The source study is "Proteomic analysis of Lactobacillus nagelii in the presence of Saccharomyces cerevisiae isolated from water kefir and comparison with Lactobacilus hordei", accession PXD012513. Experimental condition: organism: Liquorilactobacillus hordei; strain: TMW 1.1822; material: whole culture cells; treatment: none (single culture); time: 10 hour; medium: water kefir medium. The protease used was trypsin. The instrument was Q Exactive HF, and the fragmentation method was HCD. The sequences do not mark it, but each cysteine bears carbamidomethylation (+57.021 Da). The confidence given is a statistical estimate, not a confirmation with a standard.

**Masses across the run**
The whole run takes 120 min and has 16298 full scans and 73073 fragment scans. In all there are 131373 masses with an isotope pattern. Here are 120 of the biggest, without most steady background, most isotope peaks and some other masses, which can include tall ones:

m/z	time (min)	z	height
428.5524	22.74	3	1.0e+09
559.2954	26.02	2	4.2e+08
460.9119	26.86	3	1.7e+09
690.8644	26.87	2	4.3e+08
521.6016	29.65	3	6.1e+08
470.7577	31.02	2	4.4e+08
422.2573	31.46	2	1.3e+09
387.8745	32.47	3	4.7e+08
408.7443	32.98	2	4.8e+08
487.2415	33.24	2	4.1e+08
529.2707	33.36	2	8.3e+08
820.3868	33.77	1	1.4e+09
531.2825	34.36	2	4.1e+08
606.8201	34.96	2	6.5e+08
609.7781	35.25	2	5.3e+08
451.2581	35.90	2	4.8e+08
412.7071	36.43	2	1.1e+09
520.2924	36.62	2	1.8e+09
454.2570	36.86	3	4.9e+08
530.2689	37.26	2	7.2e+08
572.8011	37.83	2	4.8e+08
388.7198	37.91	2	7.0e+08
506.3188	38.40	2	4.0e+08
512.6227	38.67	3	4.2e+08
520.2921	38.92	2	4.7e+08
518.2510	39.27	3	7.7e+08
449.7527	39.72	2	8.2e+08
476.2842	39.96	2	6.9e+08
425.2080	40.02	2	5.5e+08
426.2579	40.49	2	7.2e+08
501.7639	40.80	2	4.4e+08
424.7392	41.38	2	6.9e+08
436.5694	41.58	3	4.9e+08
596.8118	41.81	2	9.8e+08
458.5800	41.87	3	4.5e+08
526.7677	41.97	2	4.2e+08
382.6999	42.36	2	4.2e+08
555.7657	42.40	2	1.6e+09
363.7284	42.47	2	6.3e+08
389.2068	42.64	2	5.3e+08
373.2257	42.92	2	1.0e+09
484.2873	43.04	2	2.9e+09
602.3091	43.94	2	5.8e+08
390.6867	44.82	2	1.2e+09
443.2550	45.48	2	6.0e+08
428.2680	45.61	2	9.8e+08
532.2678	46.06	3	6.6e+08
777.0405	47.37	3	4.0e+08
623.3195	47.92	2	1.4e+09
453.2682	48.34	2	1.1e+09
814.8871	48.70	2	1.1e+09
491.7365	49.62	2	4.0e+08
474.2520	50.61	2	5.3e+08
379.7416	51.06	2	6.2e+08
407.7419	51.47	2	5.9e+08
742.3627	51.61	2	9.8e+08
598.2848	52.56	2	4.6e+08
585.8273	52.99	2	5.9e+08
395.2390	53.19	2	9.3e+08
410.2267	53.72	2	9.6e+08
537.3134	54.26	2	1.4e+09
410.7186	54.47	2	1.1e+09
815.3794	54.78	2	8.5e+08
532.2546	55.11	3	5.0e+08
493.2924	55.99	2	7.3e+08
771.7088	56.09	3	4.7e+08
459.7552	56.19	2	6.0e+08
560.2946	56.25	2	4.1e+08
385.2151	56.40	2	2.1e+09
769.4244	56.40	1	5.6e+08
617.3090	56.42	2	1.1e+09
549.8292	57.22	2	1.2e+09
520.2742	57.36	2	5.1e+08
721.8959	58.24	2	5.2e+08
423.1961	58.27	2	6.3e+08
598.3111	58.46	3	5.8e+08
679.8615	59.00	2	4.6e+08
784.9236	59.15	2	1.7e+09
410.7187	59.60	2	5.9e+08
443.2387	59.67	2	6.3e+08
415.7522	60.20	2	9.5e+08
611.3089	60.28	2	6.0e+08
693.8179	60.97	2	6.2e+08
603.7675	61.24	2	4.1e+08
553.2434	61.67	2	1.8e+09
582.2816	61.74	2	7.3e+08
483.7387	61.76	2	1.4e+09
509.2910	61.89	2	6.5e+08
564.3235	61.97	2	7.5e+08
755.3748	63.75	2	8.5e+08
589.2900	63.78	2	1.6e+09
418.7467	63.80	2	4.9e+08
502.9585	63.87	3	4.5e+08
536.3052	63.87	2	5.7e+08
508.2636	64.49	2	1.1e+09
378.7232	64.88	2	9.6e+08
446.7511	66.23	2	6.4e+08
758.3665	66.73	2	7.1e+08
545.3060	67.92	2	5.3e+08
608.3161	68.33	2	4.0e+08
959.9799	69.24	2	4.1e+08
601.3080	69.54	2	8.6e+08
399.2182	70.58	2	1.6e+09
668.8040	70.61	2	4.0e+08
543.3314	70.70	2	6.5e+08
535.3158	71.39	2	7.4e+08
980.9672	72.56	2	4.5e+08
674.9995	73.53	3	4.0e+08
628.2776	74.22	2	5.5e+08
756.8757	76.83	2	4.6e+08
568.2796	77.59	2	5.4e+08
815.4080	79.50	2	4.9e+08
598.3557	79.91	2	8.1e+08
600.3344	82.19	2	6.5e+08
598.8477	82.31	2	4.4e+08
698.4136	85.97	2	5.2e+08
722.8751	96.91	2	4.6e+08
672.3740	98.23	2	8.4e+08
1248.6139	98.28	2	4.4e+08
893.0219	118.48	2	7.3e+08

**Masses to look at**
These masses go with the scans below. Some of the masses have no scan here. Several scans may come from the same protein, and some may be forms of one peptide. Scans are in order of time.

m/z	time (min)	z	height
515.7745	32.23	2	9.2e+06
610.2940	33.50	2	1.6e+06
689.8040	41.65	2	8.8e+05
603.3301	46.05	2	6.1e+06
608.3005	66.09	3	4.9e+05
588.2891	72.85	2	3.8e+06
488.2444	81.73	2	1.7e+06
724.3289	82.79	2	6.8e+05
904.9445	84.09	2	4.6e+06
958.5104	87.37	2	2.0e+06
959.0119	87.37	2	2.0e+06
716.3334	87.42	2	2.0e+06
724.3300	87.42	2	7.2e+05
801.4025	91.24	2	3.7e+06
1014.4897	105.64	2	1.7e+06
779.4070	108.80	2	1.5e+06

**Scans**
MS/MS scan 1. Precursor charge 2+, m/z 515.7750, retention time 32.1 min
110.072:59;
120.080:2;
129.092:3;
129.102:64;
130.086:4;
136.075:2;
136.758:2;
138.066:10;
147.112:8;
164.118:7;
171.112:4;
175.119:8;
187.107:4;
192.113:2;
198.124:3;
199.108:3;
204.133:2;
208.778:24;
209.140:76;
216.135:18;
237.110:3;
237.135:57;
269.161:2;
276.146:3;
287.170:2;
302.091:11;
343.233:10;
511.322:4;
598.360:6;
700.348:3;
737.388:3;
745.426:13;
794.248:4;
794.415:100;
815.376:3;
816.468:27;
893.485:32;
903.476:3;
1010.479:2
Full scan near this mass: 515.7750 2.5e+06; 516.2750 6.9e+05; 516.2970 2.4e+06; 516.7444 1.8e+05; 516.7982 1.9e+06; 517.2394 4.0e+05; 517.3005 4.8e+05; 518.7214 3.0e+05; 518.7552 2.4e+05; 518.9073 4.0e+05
First choice: HVGSGTFVAR (90%)
From: GntR family transcriptional regulator (BSQ49_02675, A0A3S6QSF1, Liquorilactobacillus hordei)
Fragment annotation:
110.072  immonium H
120.080  immonium F
171.112  int. VA
175.119  y(1)
209.140  a(2)
237.135  b(2)
276.146  b(3)-18
737.388  y(7)
794.415  y(8)
893.485  y(9)
Probable co-eluting peptide: SKAFSPAPVK, 2+, precursor 516.30. Ions: y(1) 147.112, b(2) 216.135, b(3) 287.170, y(3) 343.233, y(5) 511.322, y(6) 598.360, y(7) 745.426

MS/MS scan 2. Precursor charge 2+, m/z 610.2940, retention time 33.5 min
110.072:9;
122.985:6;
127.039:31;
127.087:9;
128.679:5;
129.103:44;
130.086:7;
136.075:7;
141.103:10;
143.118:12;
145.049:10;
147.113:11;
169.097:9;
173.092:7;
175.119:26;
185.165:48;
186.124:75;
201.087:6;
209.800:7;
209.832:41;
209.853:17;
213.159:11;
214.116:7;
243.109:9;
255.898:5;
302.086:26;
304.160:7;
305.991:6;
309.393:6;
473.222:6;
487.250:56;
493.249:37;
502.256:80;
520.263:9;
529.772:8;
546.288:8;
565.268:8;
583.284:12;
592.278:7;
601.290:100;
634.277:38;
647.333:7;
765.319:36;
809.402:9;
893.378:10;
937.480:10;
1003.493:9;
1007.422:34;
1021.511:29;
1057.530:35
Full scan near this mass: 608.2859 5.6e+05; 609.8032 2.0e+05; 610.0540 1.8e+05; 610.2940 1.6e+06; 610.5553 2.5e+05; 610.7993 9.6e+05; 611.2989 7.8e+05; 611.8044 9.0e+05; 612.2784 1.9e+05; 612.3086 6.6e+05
First choice: VLNQMSNEER (80%)
From: Dephospho-CoA kinase (coaE, A0A3S6QV33, Liquorilactobacillus hordei), if the peptide is right
Fragment annotation:
175.119  y(1)
185.165  a(2)
213.159  b(2)
304.160  y(2)
601.290  p-18^2
634.277  y(5)
765.319  y(6)
893.378  y(7)
1007.422  y(8)

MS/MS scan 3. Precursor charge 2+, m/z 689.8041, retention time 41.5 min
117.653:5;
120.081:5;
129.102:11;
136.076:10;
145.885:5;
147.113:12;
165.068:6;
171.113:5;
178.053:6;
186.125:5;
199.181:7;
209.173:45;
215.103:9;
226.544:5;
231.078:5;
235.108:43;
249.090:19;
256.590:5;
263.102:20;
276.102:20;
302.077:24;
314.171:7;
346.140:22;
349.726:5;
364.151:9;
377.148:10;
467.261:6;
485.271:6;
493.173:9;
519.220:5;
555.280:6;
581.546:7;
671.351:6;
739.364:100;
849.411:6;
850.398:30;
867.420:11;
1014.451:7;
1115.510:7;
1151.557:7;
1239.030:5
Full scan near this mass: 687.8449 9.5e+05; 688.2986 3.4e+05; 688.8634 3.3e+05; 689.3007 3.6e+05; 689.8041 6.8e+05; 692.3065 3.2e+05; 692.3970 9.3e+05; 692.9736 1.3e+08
First choice: none found

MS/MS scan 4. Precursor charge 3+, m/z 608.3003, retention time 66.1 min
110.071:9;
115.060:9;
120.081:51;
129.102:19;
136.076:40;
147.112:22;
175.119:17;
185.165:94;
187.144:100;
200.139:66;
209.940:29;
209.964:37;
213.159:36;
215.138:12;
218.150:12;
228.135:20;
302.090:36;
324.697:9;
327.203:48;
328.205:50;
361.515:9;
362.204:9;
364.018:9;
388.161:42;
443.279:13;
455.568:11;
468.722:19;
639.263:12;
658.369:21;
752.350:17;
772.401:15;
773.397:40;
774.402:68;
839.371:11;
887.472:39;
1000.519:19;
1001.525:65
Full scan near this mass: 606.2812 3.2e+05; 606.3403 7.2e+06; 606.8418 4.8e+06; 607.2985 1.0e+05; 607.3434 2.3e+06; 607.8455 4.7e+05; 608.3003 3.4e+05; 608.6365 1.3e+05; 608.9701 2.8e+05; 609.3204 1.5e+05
First choice: TISYHIATPSLSEM[Oxidation]EK (90%)
From: GntR family transcriptional regulator (BSQ49_02675, A0A3S6QSF1, Liquorilactobacillus hordei)
Fragment annotation:
110.071  immonium H
129.102  y(1)-18
136.076  immonium Y
147.112  y(1)
187.144  a(2)
215.138  b(2)
388.161  int. SYH
468.722  y(8)^2
639.263  y(5)
752.350  y(6)
839.371  y(7)
887.472  b(8)

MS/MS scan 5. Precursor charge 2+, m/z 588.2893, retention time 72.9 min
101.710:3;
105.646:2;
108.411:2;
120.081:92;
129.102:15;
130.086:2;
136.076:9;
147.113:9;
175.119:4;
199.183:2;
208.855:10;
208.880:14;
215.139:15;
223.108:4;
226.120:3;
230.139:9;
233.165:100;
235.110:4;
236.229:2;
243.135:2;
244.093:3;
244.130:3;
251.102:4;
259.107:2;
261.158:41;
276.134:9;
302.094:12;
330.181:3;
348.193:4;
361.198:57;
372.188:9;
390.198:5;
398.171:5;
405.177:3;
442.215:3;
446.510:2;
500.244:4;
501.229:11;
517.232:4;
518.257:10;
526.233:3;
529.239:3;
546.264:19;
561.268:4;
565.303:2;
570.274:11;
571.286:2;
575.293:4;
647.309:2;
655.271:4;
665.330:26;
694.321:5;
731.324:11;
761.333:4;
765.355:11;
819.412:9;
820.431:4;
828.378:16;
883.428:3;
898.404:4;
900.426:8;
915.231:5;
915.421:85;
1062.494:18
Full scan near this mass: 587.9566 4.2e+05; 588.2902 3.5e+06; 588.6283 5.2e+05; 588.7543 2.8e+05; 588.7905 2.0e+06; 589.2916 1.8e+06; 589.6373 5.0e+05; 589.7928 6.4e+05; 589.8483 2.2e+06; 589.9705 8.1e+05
First choice: LFSYFQENK (99%)
From: Alcohol dehydrogenase (BSQ49_10035, A0A3S6QR23, Liquorilactobacillus hordei)
Fragment annotation:
120.081  immonium F
129.102  y(1)-18
130.086  y(1)-17
136.076  immonium Y
147.113  y(1)
223.108  int. SY-28
233.165  a(2)
235.110  int. FS
244.093  int. EN
244.130  y(2)-17
251.102  int. SY
261.158  b(2)
276.134  int. FQ
330.181  b(3)-18
348.193  b(3)
372.188  y(3)-18
390.198  y(3)
398.171  int. FSY
405.177  int. FQE
500.244  y(4)-18
501.229  y(4)-17
518.257  y(4)
526.233  int. SYFQ
647.309  y(5)-18
665.330  y(5)
828.378  y(6)
898.404  b(7)-17
915.421  b(7)
1062.494  y(8)

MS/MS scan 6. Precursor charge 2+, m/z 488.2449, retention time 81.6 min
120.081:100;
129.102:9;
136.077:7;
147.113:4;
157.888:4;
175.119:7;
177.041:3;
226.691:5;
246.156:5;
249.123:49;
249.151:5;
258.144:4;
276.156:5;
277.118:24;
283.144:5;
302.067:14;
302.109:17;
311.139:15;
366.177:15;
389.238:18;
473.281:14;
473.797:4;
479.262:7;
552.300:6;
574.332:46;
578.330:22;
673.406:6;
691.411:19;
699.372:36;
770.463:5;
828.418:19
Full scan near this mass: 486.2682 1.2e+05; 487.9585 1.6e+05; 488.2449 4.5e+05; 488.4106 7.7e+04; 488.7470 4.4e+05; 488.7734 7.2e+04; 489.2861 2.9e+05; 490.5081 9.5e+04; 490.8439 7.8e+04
First choice: FEFYLEK (99%)
From: GntR family transcriptional regulator (BSQ49_02675, A0A3S6QSF1, Liquorilactobacillus hordei)
Fragment annotation:
120.081  immonium F
129.102  y(1)-18
136.077  immonium Y
147.113  y(1)
249.123  a(2)
258.144  y(2)-18
276.156  y(2)
277.118  b(2)
283.144  int. FY-28
311.139  int. FY
389.238  y(3)
552.300  y(4)
699.372  y(5)
828.418  y(6)
Probable co-eluting peptide: IDHLVLPVTNIAR, 3+, precursor 487.62. Ions: y(1) 175.119, y(2) 246.156, b(3) 366.177, y(4) 473.281, b(4) 479.262, y(5) 574.332, b(5) 578.330, b(6) 691.411

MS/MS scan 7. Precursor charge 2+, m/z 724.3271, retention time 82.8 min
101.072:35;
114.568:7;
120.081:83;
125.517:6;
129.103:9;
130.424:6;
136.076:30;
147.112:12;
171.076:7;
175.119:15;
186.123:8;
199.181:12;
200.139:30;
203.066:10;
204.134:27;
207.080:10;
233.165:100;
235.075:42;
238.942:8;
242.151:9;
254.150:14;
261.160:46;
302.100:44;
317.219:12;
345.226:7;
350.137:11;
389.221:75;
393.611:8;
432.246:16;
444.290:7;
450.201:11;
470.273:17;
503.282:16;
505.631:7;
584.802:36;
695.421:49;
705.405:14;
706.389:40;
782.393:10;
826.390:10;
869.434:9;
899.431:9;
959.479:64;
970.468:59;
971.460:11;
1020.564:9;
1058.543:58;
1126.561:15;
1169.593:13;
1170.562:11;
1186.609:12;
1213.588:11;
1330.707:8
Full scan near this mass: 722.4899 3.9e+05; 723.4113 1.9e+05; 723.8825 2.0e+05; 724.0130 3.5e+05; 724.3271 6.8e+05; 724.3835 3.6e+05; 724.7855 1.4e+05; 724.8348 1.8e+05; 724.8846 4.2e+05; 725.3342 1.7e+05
First choice: M[Oxidation]SSGVTSFSELMR (90%)
From: GntR family transcriptional regulator (BSQ49_02675, A0A3S6QSF1, Liquorilactobacillus hordei)
Fragment annotation:
120.081  immonium F
171.076  b(2)-64
175.119  y(1)
207.080  a(2)
235.075  b(2)
782.393  y(6)
970.468  y(8)
1126.561  y(10)
1213.588  y(11)

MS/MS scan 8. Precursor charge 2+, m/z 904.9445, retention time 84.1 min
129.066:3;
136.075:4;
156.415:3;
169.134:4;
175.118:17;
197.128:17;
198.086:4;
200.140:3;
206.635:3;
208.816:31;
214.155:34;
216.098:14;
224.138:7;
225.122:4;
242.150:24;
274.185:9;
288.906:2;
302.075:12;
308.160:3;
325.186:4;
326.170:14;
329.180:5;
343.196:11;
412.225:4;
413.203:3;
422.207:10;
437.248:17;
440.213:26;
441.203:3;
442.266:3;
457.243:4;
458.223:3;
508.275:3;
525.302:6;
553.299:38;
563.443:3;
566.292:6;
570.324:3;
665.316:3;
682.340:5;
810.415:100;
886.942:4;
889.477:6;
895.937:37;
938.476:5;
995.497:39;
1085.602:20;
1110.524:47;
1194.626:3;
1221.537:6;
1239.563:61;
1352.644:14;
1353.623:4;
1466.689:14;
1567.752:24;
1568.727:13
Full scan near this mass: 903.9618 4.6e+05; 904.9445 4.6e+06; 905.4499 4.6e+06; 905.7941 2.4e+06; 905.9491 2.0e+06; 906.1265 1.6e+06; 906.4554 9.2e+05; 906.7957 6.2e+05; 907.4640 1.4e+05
First choice: QLTNLEDGQPFEYVR (99%)
From: GntR family transcriptional regulator (BSQ49_02675, A0A3S6QSF1, Liquorilactobacillus hordei)
Fragment annotation:
136.075  immonium Y
175.118  y(1)
198.086  int. TN-18
214.155  a(2)
216.098  int. TN
224.138  b(2)-18
225.122  b(2)-17
242.150  b(2)
274.185  y(2)
325.186  b(3)-18
326.170  b(3)-17
329.180  int. LTN
343.196  b(3)
437.248  y(3)
440.213  b(4)-17
442.266  int. LTNL
457.243  b(4)
458.223  int. TNLE
553.299  b(5)-17
566.292  y(4)
570.324  b(5)
682.340  b(6)-17
810.415  y(6)
895.937  p-18^2
938.476  y(7)
995.497  y(8)
1110.524  y(9)
1221.537  y(10)-18
1239.563  y(10)
1352.644  y(11)
1466.689  y(12)
1567.752  y(13)

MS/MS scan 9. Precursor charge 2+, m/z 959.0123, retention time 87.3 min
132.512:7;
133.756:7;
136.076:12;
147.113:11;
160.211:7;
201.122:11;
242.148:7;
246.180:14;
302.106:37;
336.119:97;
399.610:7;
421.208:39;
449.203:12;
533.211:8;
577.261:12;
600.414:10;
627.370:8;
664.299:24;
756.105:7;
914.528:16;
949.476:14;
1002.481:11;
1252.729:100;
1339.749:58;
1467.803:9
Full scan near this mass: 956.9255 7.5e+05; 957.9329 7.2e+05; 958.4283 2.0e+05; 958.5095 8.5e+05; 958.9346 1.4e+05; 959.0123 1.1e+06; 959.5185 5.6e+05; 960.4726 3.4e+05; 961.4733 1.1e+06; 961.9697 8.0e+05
First choice: YGDIQSPQINAEQILVK at M+1 (99%)
From: Alcohol dehydrogenase (BSQ49_10035, A0A3S6QR23, Liquorilactobacillus hordei)
Fragment annotation:
136.076  immonium Y
147.113  y(1)
242.148  int. IQ
246.180  y(2)
336.119  b(3)
421.208  a(4)
449.203  b(4)
577.261  b(5)
600.414  y(5)
664.299  b(6)
914.528  y(8)
1002.481  b(9)
1252.729  y(11)
1339.749  y(12)
1467.803  y(13)

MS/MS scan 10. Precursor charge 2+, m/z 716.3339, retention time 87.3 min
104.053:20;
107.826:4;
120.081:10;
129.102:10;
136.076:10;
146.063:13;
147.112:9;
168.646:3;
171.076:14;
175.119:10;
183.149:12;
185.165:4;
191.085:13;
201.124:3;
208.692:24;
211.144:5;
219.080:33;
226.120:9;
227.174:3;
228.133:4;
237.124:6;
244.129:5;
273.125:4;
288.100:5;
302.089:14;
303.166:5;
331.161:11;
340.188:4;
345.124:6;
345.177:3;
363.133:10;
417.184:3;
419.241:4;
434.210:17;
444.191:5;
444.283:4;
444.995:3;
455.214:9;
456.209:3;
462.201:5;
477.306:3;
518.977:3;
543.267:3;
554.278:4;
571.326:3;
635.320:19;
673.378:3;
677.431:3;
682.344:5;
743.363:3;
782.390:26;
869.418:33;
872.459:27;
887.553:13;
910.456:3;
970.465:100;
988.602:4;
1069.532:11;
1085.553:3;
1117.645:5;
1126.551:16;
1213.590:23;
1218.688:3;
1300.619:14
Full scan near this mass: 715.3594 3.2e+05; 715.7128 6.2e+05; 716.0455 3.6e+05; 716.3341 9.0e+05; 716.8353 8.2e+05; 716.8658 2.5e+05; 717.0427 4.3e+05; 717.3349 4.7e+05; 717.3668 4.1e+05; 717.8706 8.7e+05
Against scan 7, the neutral mass is about 15.99 Da lighter. Recurring here: scan 7's y(1), y(6), y(8), y(10) and y(11).
First choice: MSSGVTSFSELMR (99%)
From: GntR family transcriptional regulator (BSQ49_02675, A0A3S6QSF1, Liquorilactobacillus hordei)
Fragment annotation:
104.053  immonium M
120.081  immonium F
175.119  y(1)
191.085  a(2)
201.124  int. VT
219.080  b(2)
226.120  int. SGV-18
244.129  int. SGV
288.100  b(3)-18
331.161  int. SSGV
345.124  b(4)-18
345.177  int. SGVT
363.133  b(4)
419.241  y(3)
434.210  a(5)
444.191  b(5)-18
462.201  b(5)
635.320  y(5)
782.390  y(6)
869.418  y(7)
970.465  y(8)
1069.532  y(9)
1126.551  y(10)
1213.590  y(11)
1300.619  y(12)
Probable co-eluting peptide: DMPLEDVQVETPITVTTKK, 3+, precursor 715.38. Ions: y(1) 147.112, y(4) 477.306, y(8) 887.553, y(9) 988.602, y(10) 1117.645

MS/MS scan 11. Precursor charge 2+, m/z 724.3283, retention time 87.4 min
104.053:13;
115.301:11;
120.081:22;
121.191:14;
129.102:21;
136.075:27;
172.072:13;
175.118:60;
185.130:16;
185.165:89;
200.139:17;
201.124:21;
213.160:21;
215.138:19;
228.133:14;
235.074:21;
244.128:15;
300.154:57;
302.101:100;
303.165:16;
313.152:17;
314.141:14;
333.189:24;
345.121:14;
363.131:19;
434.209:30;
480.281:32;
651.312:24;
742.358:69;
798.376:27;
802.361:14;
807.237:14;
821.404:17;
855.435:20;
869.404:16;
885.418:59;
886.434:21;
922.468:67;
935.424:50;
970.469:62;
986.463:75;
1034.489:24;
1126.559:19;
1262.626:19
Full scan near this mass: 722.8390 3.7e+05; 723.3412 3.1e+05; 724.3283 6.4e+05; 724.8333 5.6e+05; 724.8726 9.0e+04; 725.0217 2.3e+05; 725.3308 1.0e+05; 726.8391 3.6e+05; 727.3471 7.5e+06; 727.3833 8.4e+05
Compared with scan 10, the neutral mass is about 15.99 Da heavier. The peaks in common include scan 10's b(4) and y(1). Shifted by that mass: that scan's y(5) to 651.312, y(6) to 798.376, y(7) to 885.418, y(8) to 986.463.
First choice: MSSGVTSFSELM[Oxidation]R (99%)
From: GntR family transcriptional regulator (BSQ49_02675, A0A3S6QSF1, Liquorilactobacillus hordei)
Fragment annotation:
104.053  immonium M
120.081  immonium F
175.118  y(1)
244.128  int. SGV
345.121  b(4)-18
363.131  b(4)
434.209  y(7)-18^2
651.312  y(5)
798.376  y(6)
885.418  y(7)
986.463  y(8)

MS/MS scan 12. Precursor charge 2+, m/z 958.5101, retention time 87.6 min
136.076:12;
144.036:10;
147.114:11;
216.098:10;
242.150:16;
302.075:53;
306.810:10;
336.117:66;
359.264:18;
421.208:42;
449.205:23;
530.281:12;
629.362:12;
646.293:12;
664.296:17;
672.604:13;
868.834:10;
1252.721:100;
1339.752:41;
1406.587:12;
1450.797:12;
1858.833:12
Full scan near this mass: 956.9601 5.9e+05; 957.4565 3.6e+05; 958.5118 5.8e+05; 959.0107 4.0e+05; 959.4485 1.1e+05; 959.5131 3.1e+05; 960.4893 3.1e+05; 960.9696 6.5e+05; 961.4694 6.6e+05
First choice: YGDIQSPQINAEQILVK (90%)
From: Alcohol dehydrogenase (BSQ49_10035, A0A3S6QR23, Liquorilactobacillus hordei)
Fragment annotation:
136.076  immonium Y
147.114  y(1)
216.098  int. QS
242.150  int. IQ
336.117  b(3)
359.264  y(3)
421.208  a(4)
449.205  b(4)
646.293  b(6)-18
664.296  b(6)
1252.721  y(11)
1339.752  y(12)
1450.797  y(13)-17

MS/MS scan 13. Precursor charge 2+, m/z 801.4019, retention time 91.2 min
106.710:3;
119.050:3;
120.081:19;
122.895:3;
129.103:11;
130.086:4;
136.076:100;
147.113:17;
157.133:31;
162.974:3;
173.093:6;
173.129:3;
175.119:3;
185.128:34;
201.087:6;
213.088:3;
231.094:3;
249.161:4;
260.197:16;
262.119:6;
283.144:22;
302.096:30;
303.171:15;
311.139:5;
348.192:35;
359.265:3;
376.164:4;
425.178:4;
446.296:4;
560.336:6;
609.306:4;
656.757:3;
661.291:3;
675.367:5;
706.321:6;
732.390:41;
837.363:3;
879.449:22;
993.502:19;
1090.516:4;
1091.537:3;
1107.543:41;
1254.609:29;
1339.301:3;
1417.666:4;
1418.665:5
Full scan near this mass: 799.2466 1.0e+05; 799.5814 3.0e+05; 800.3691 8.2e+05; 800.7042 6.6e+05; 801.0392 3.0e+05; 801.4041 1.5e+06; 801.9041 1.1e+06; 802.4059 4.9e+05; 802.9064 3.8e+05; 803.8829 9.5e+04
First choice: ALYFNNFGDNSVLK (99%)
From: Alcohol dehydrogenase (BSQ49_10035, A0A3S6QR23, Liquorilactobacillus hordei)
Fragment annotation:
120.081  immonium F
129.103  y(1)-18
130.086  y(1)-17
136.076  immonium Y
147.113  y(1)
157.133  a(2)
185.128  b(2)
260.197  y(2)
262.119  int. FN
283.144  int. YF-28
311.139  int. YF
348.192  b(3)
359.265  y(3)
376.164  int. FNN
446.296  y(4)
560.336  y(5)
609.306  b(5)
675.367  y(6)
706.321  b(6)-17
732.390  y(7)
879.449  y(8)
993.502  y(9)
1090.516  y(10)-17
1107.543  y(10)
1254.609  y(11)
1417.666  y(12)
1418.665  y(12) 13C

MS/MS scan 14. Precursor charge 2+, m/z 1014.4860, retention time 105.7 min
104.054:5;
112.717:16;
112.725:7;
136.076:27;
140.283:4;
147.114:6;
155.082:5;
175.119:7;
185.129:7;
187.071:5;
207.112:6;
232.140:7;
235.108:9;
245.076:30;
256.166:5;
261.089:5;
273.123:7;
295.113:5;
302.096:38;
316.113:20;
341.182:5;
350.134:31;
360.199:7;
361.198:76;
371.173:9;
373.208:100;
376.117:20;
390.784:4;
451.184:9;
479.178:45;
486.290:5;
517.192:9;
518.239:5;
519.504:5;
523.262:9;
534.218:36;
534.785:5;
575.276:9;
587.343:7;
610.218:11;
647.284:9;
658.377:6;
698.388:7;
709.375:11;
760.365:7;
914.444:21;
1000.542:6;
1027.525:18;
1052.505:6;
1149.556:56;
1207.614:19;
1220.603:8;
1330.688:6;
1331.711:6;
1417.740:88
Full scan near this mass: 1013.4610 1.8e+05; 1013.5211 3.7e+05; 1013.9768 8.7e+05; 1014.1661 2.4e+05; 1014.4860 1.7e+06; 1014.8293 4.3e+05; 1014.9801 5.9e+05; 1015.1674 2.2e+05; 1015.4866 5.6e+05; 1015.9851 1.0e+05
First choice: YADEMPICFEIATIPEK at M+1 (99%)
From: GntR family transcriptional regulator (BSQ49_02675, A0A3S6QSF1, Liquorilactobacillus hordei)
Fragment annotation:
104.054  immonium M
136.076  immonium Y
147.114  y(1)
185.129  int. IA
187.071  int. AD
207.112  a(2)
235.108  b(2)
245.076  int. DE
261.089  int. EM
316.113  int. ADE
350.134  b(3)
371.173  int. PIC
373.208  y(3)
376.117  int. DEM
451.184  a(4)
479.178  b(4)
486.290  y(4)
587.343  y(5)
610.218  b(5)
647.284  int. PICFE
658.377  y(6)
709.375  y(12)^2
760.365  int. PICFEI
1207.614  y(10)
1417.740  y(12)

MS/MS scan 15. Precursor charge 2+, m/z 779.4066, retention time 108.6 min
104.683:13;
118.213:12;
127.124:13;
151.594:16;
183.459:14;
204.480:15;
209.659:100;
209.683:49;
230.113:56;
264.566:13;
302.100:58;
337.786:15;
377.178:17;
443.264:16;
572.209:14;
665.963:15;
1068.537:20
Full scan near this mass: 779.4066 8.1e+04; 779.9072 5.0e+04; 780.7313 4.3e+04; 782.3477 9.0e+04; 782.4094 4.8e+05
First choice: TQFIGLNFADIYR (60%)
From: Alcohol dehydrogenase (BSQ49_10035, A0A3S6QR23, Liquorilactobacillus hordei), if the peptide is right
Fragment annotation:
230.113  b(2)
377.178  b(3)
1068.537  y(9)

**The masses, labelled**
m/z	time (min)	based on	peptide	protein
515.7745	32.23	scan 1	HVGSGTFVAR	GntR family transcriptional regulator (A0A3S6QSF1)
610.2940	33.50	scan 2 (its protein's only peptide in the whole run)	VLNQMSNEER (uncertain)	coaE, if the peptide is right (rests on one peptide)
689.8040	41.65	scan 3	unlabelled	-
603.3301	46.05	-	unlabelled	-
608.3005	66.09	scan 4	TISYHIATPSLSEM[Oxidation]EK	GntR family transcriptional regulator (A0A3S6QSF1)
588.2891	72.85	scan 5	LFSYFQENK	Alcohol dehydrogenase (A0A3S6QR23)
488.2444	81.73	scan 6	FEFYLEK	GntR family transcriptional regulator (A0A3S6QSF1)
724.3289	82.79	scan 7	M[Oxidation]SSGVTSFSELMR	GntR family transcriptional regulator (A0A3S6QSF1)
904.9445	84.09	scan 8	QLTNLEDGQPFEYVR	GntR family transcriptional regulator (A0A3S6QSF1)
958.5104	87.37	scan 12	YGDIQSPQINAEQILVK	Alcohol dehydrogenase (A0A3S6QR23)
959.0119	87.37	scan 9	YGDIQSPQINAEQILVK at M+1	Alcohol dehydrogenase (A0A3S6QR23)
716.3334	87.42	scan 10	MSSGVTSFSELMR	GntR family transcriptional regulator (A0A3S6QSF1)
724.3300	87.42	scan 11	MSSGVTSFSELM[Oxidation]R	GntR family transcriptional regulator (A0A3S6QSF1)
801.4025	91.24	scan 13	ALYFNNFGDNSVLK	Alcohol dehydrogenase (A0A3S6QR23)
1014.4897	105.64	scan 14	YADEMPICFEIATIPEK at M+1	GntR family transcriptional regulator (A0A3S6QSF1)
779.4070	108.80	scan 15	TQFIGLNFADIYR (uncertain)	Alcohol dehydrogenase (A0A3S6QR23), if the peptide is right

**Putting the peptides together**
- Scans 1, 4, 6, 7, 8, 10, 11 and 14: 6 peptides of GntR family transcriptional regulator (BSQ49_02675, A0A3S6QSF1, Liquorilactobacillus hordei). These scans cover residues 61-70, 77-89, 99-114, 131-147, 205-219 and 227-233 of its 233 residues.
- Scans 5, 9, 12 and 13: 3 peptides of Alcohol dehydrogenase (BSQ49_10035, A0A3S6QR23, Liquorilactobacillus hordei). These scans cover residues 3-33 and 274-282 of its 316 residues. Scan 15 may belong here too.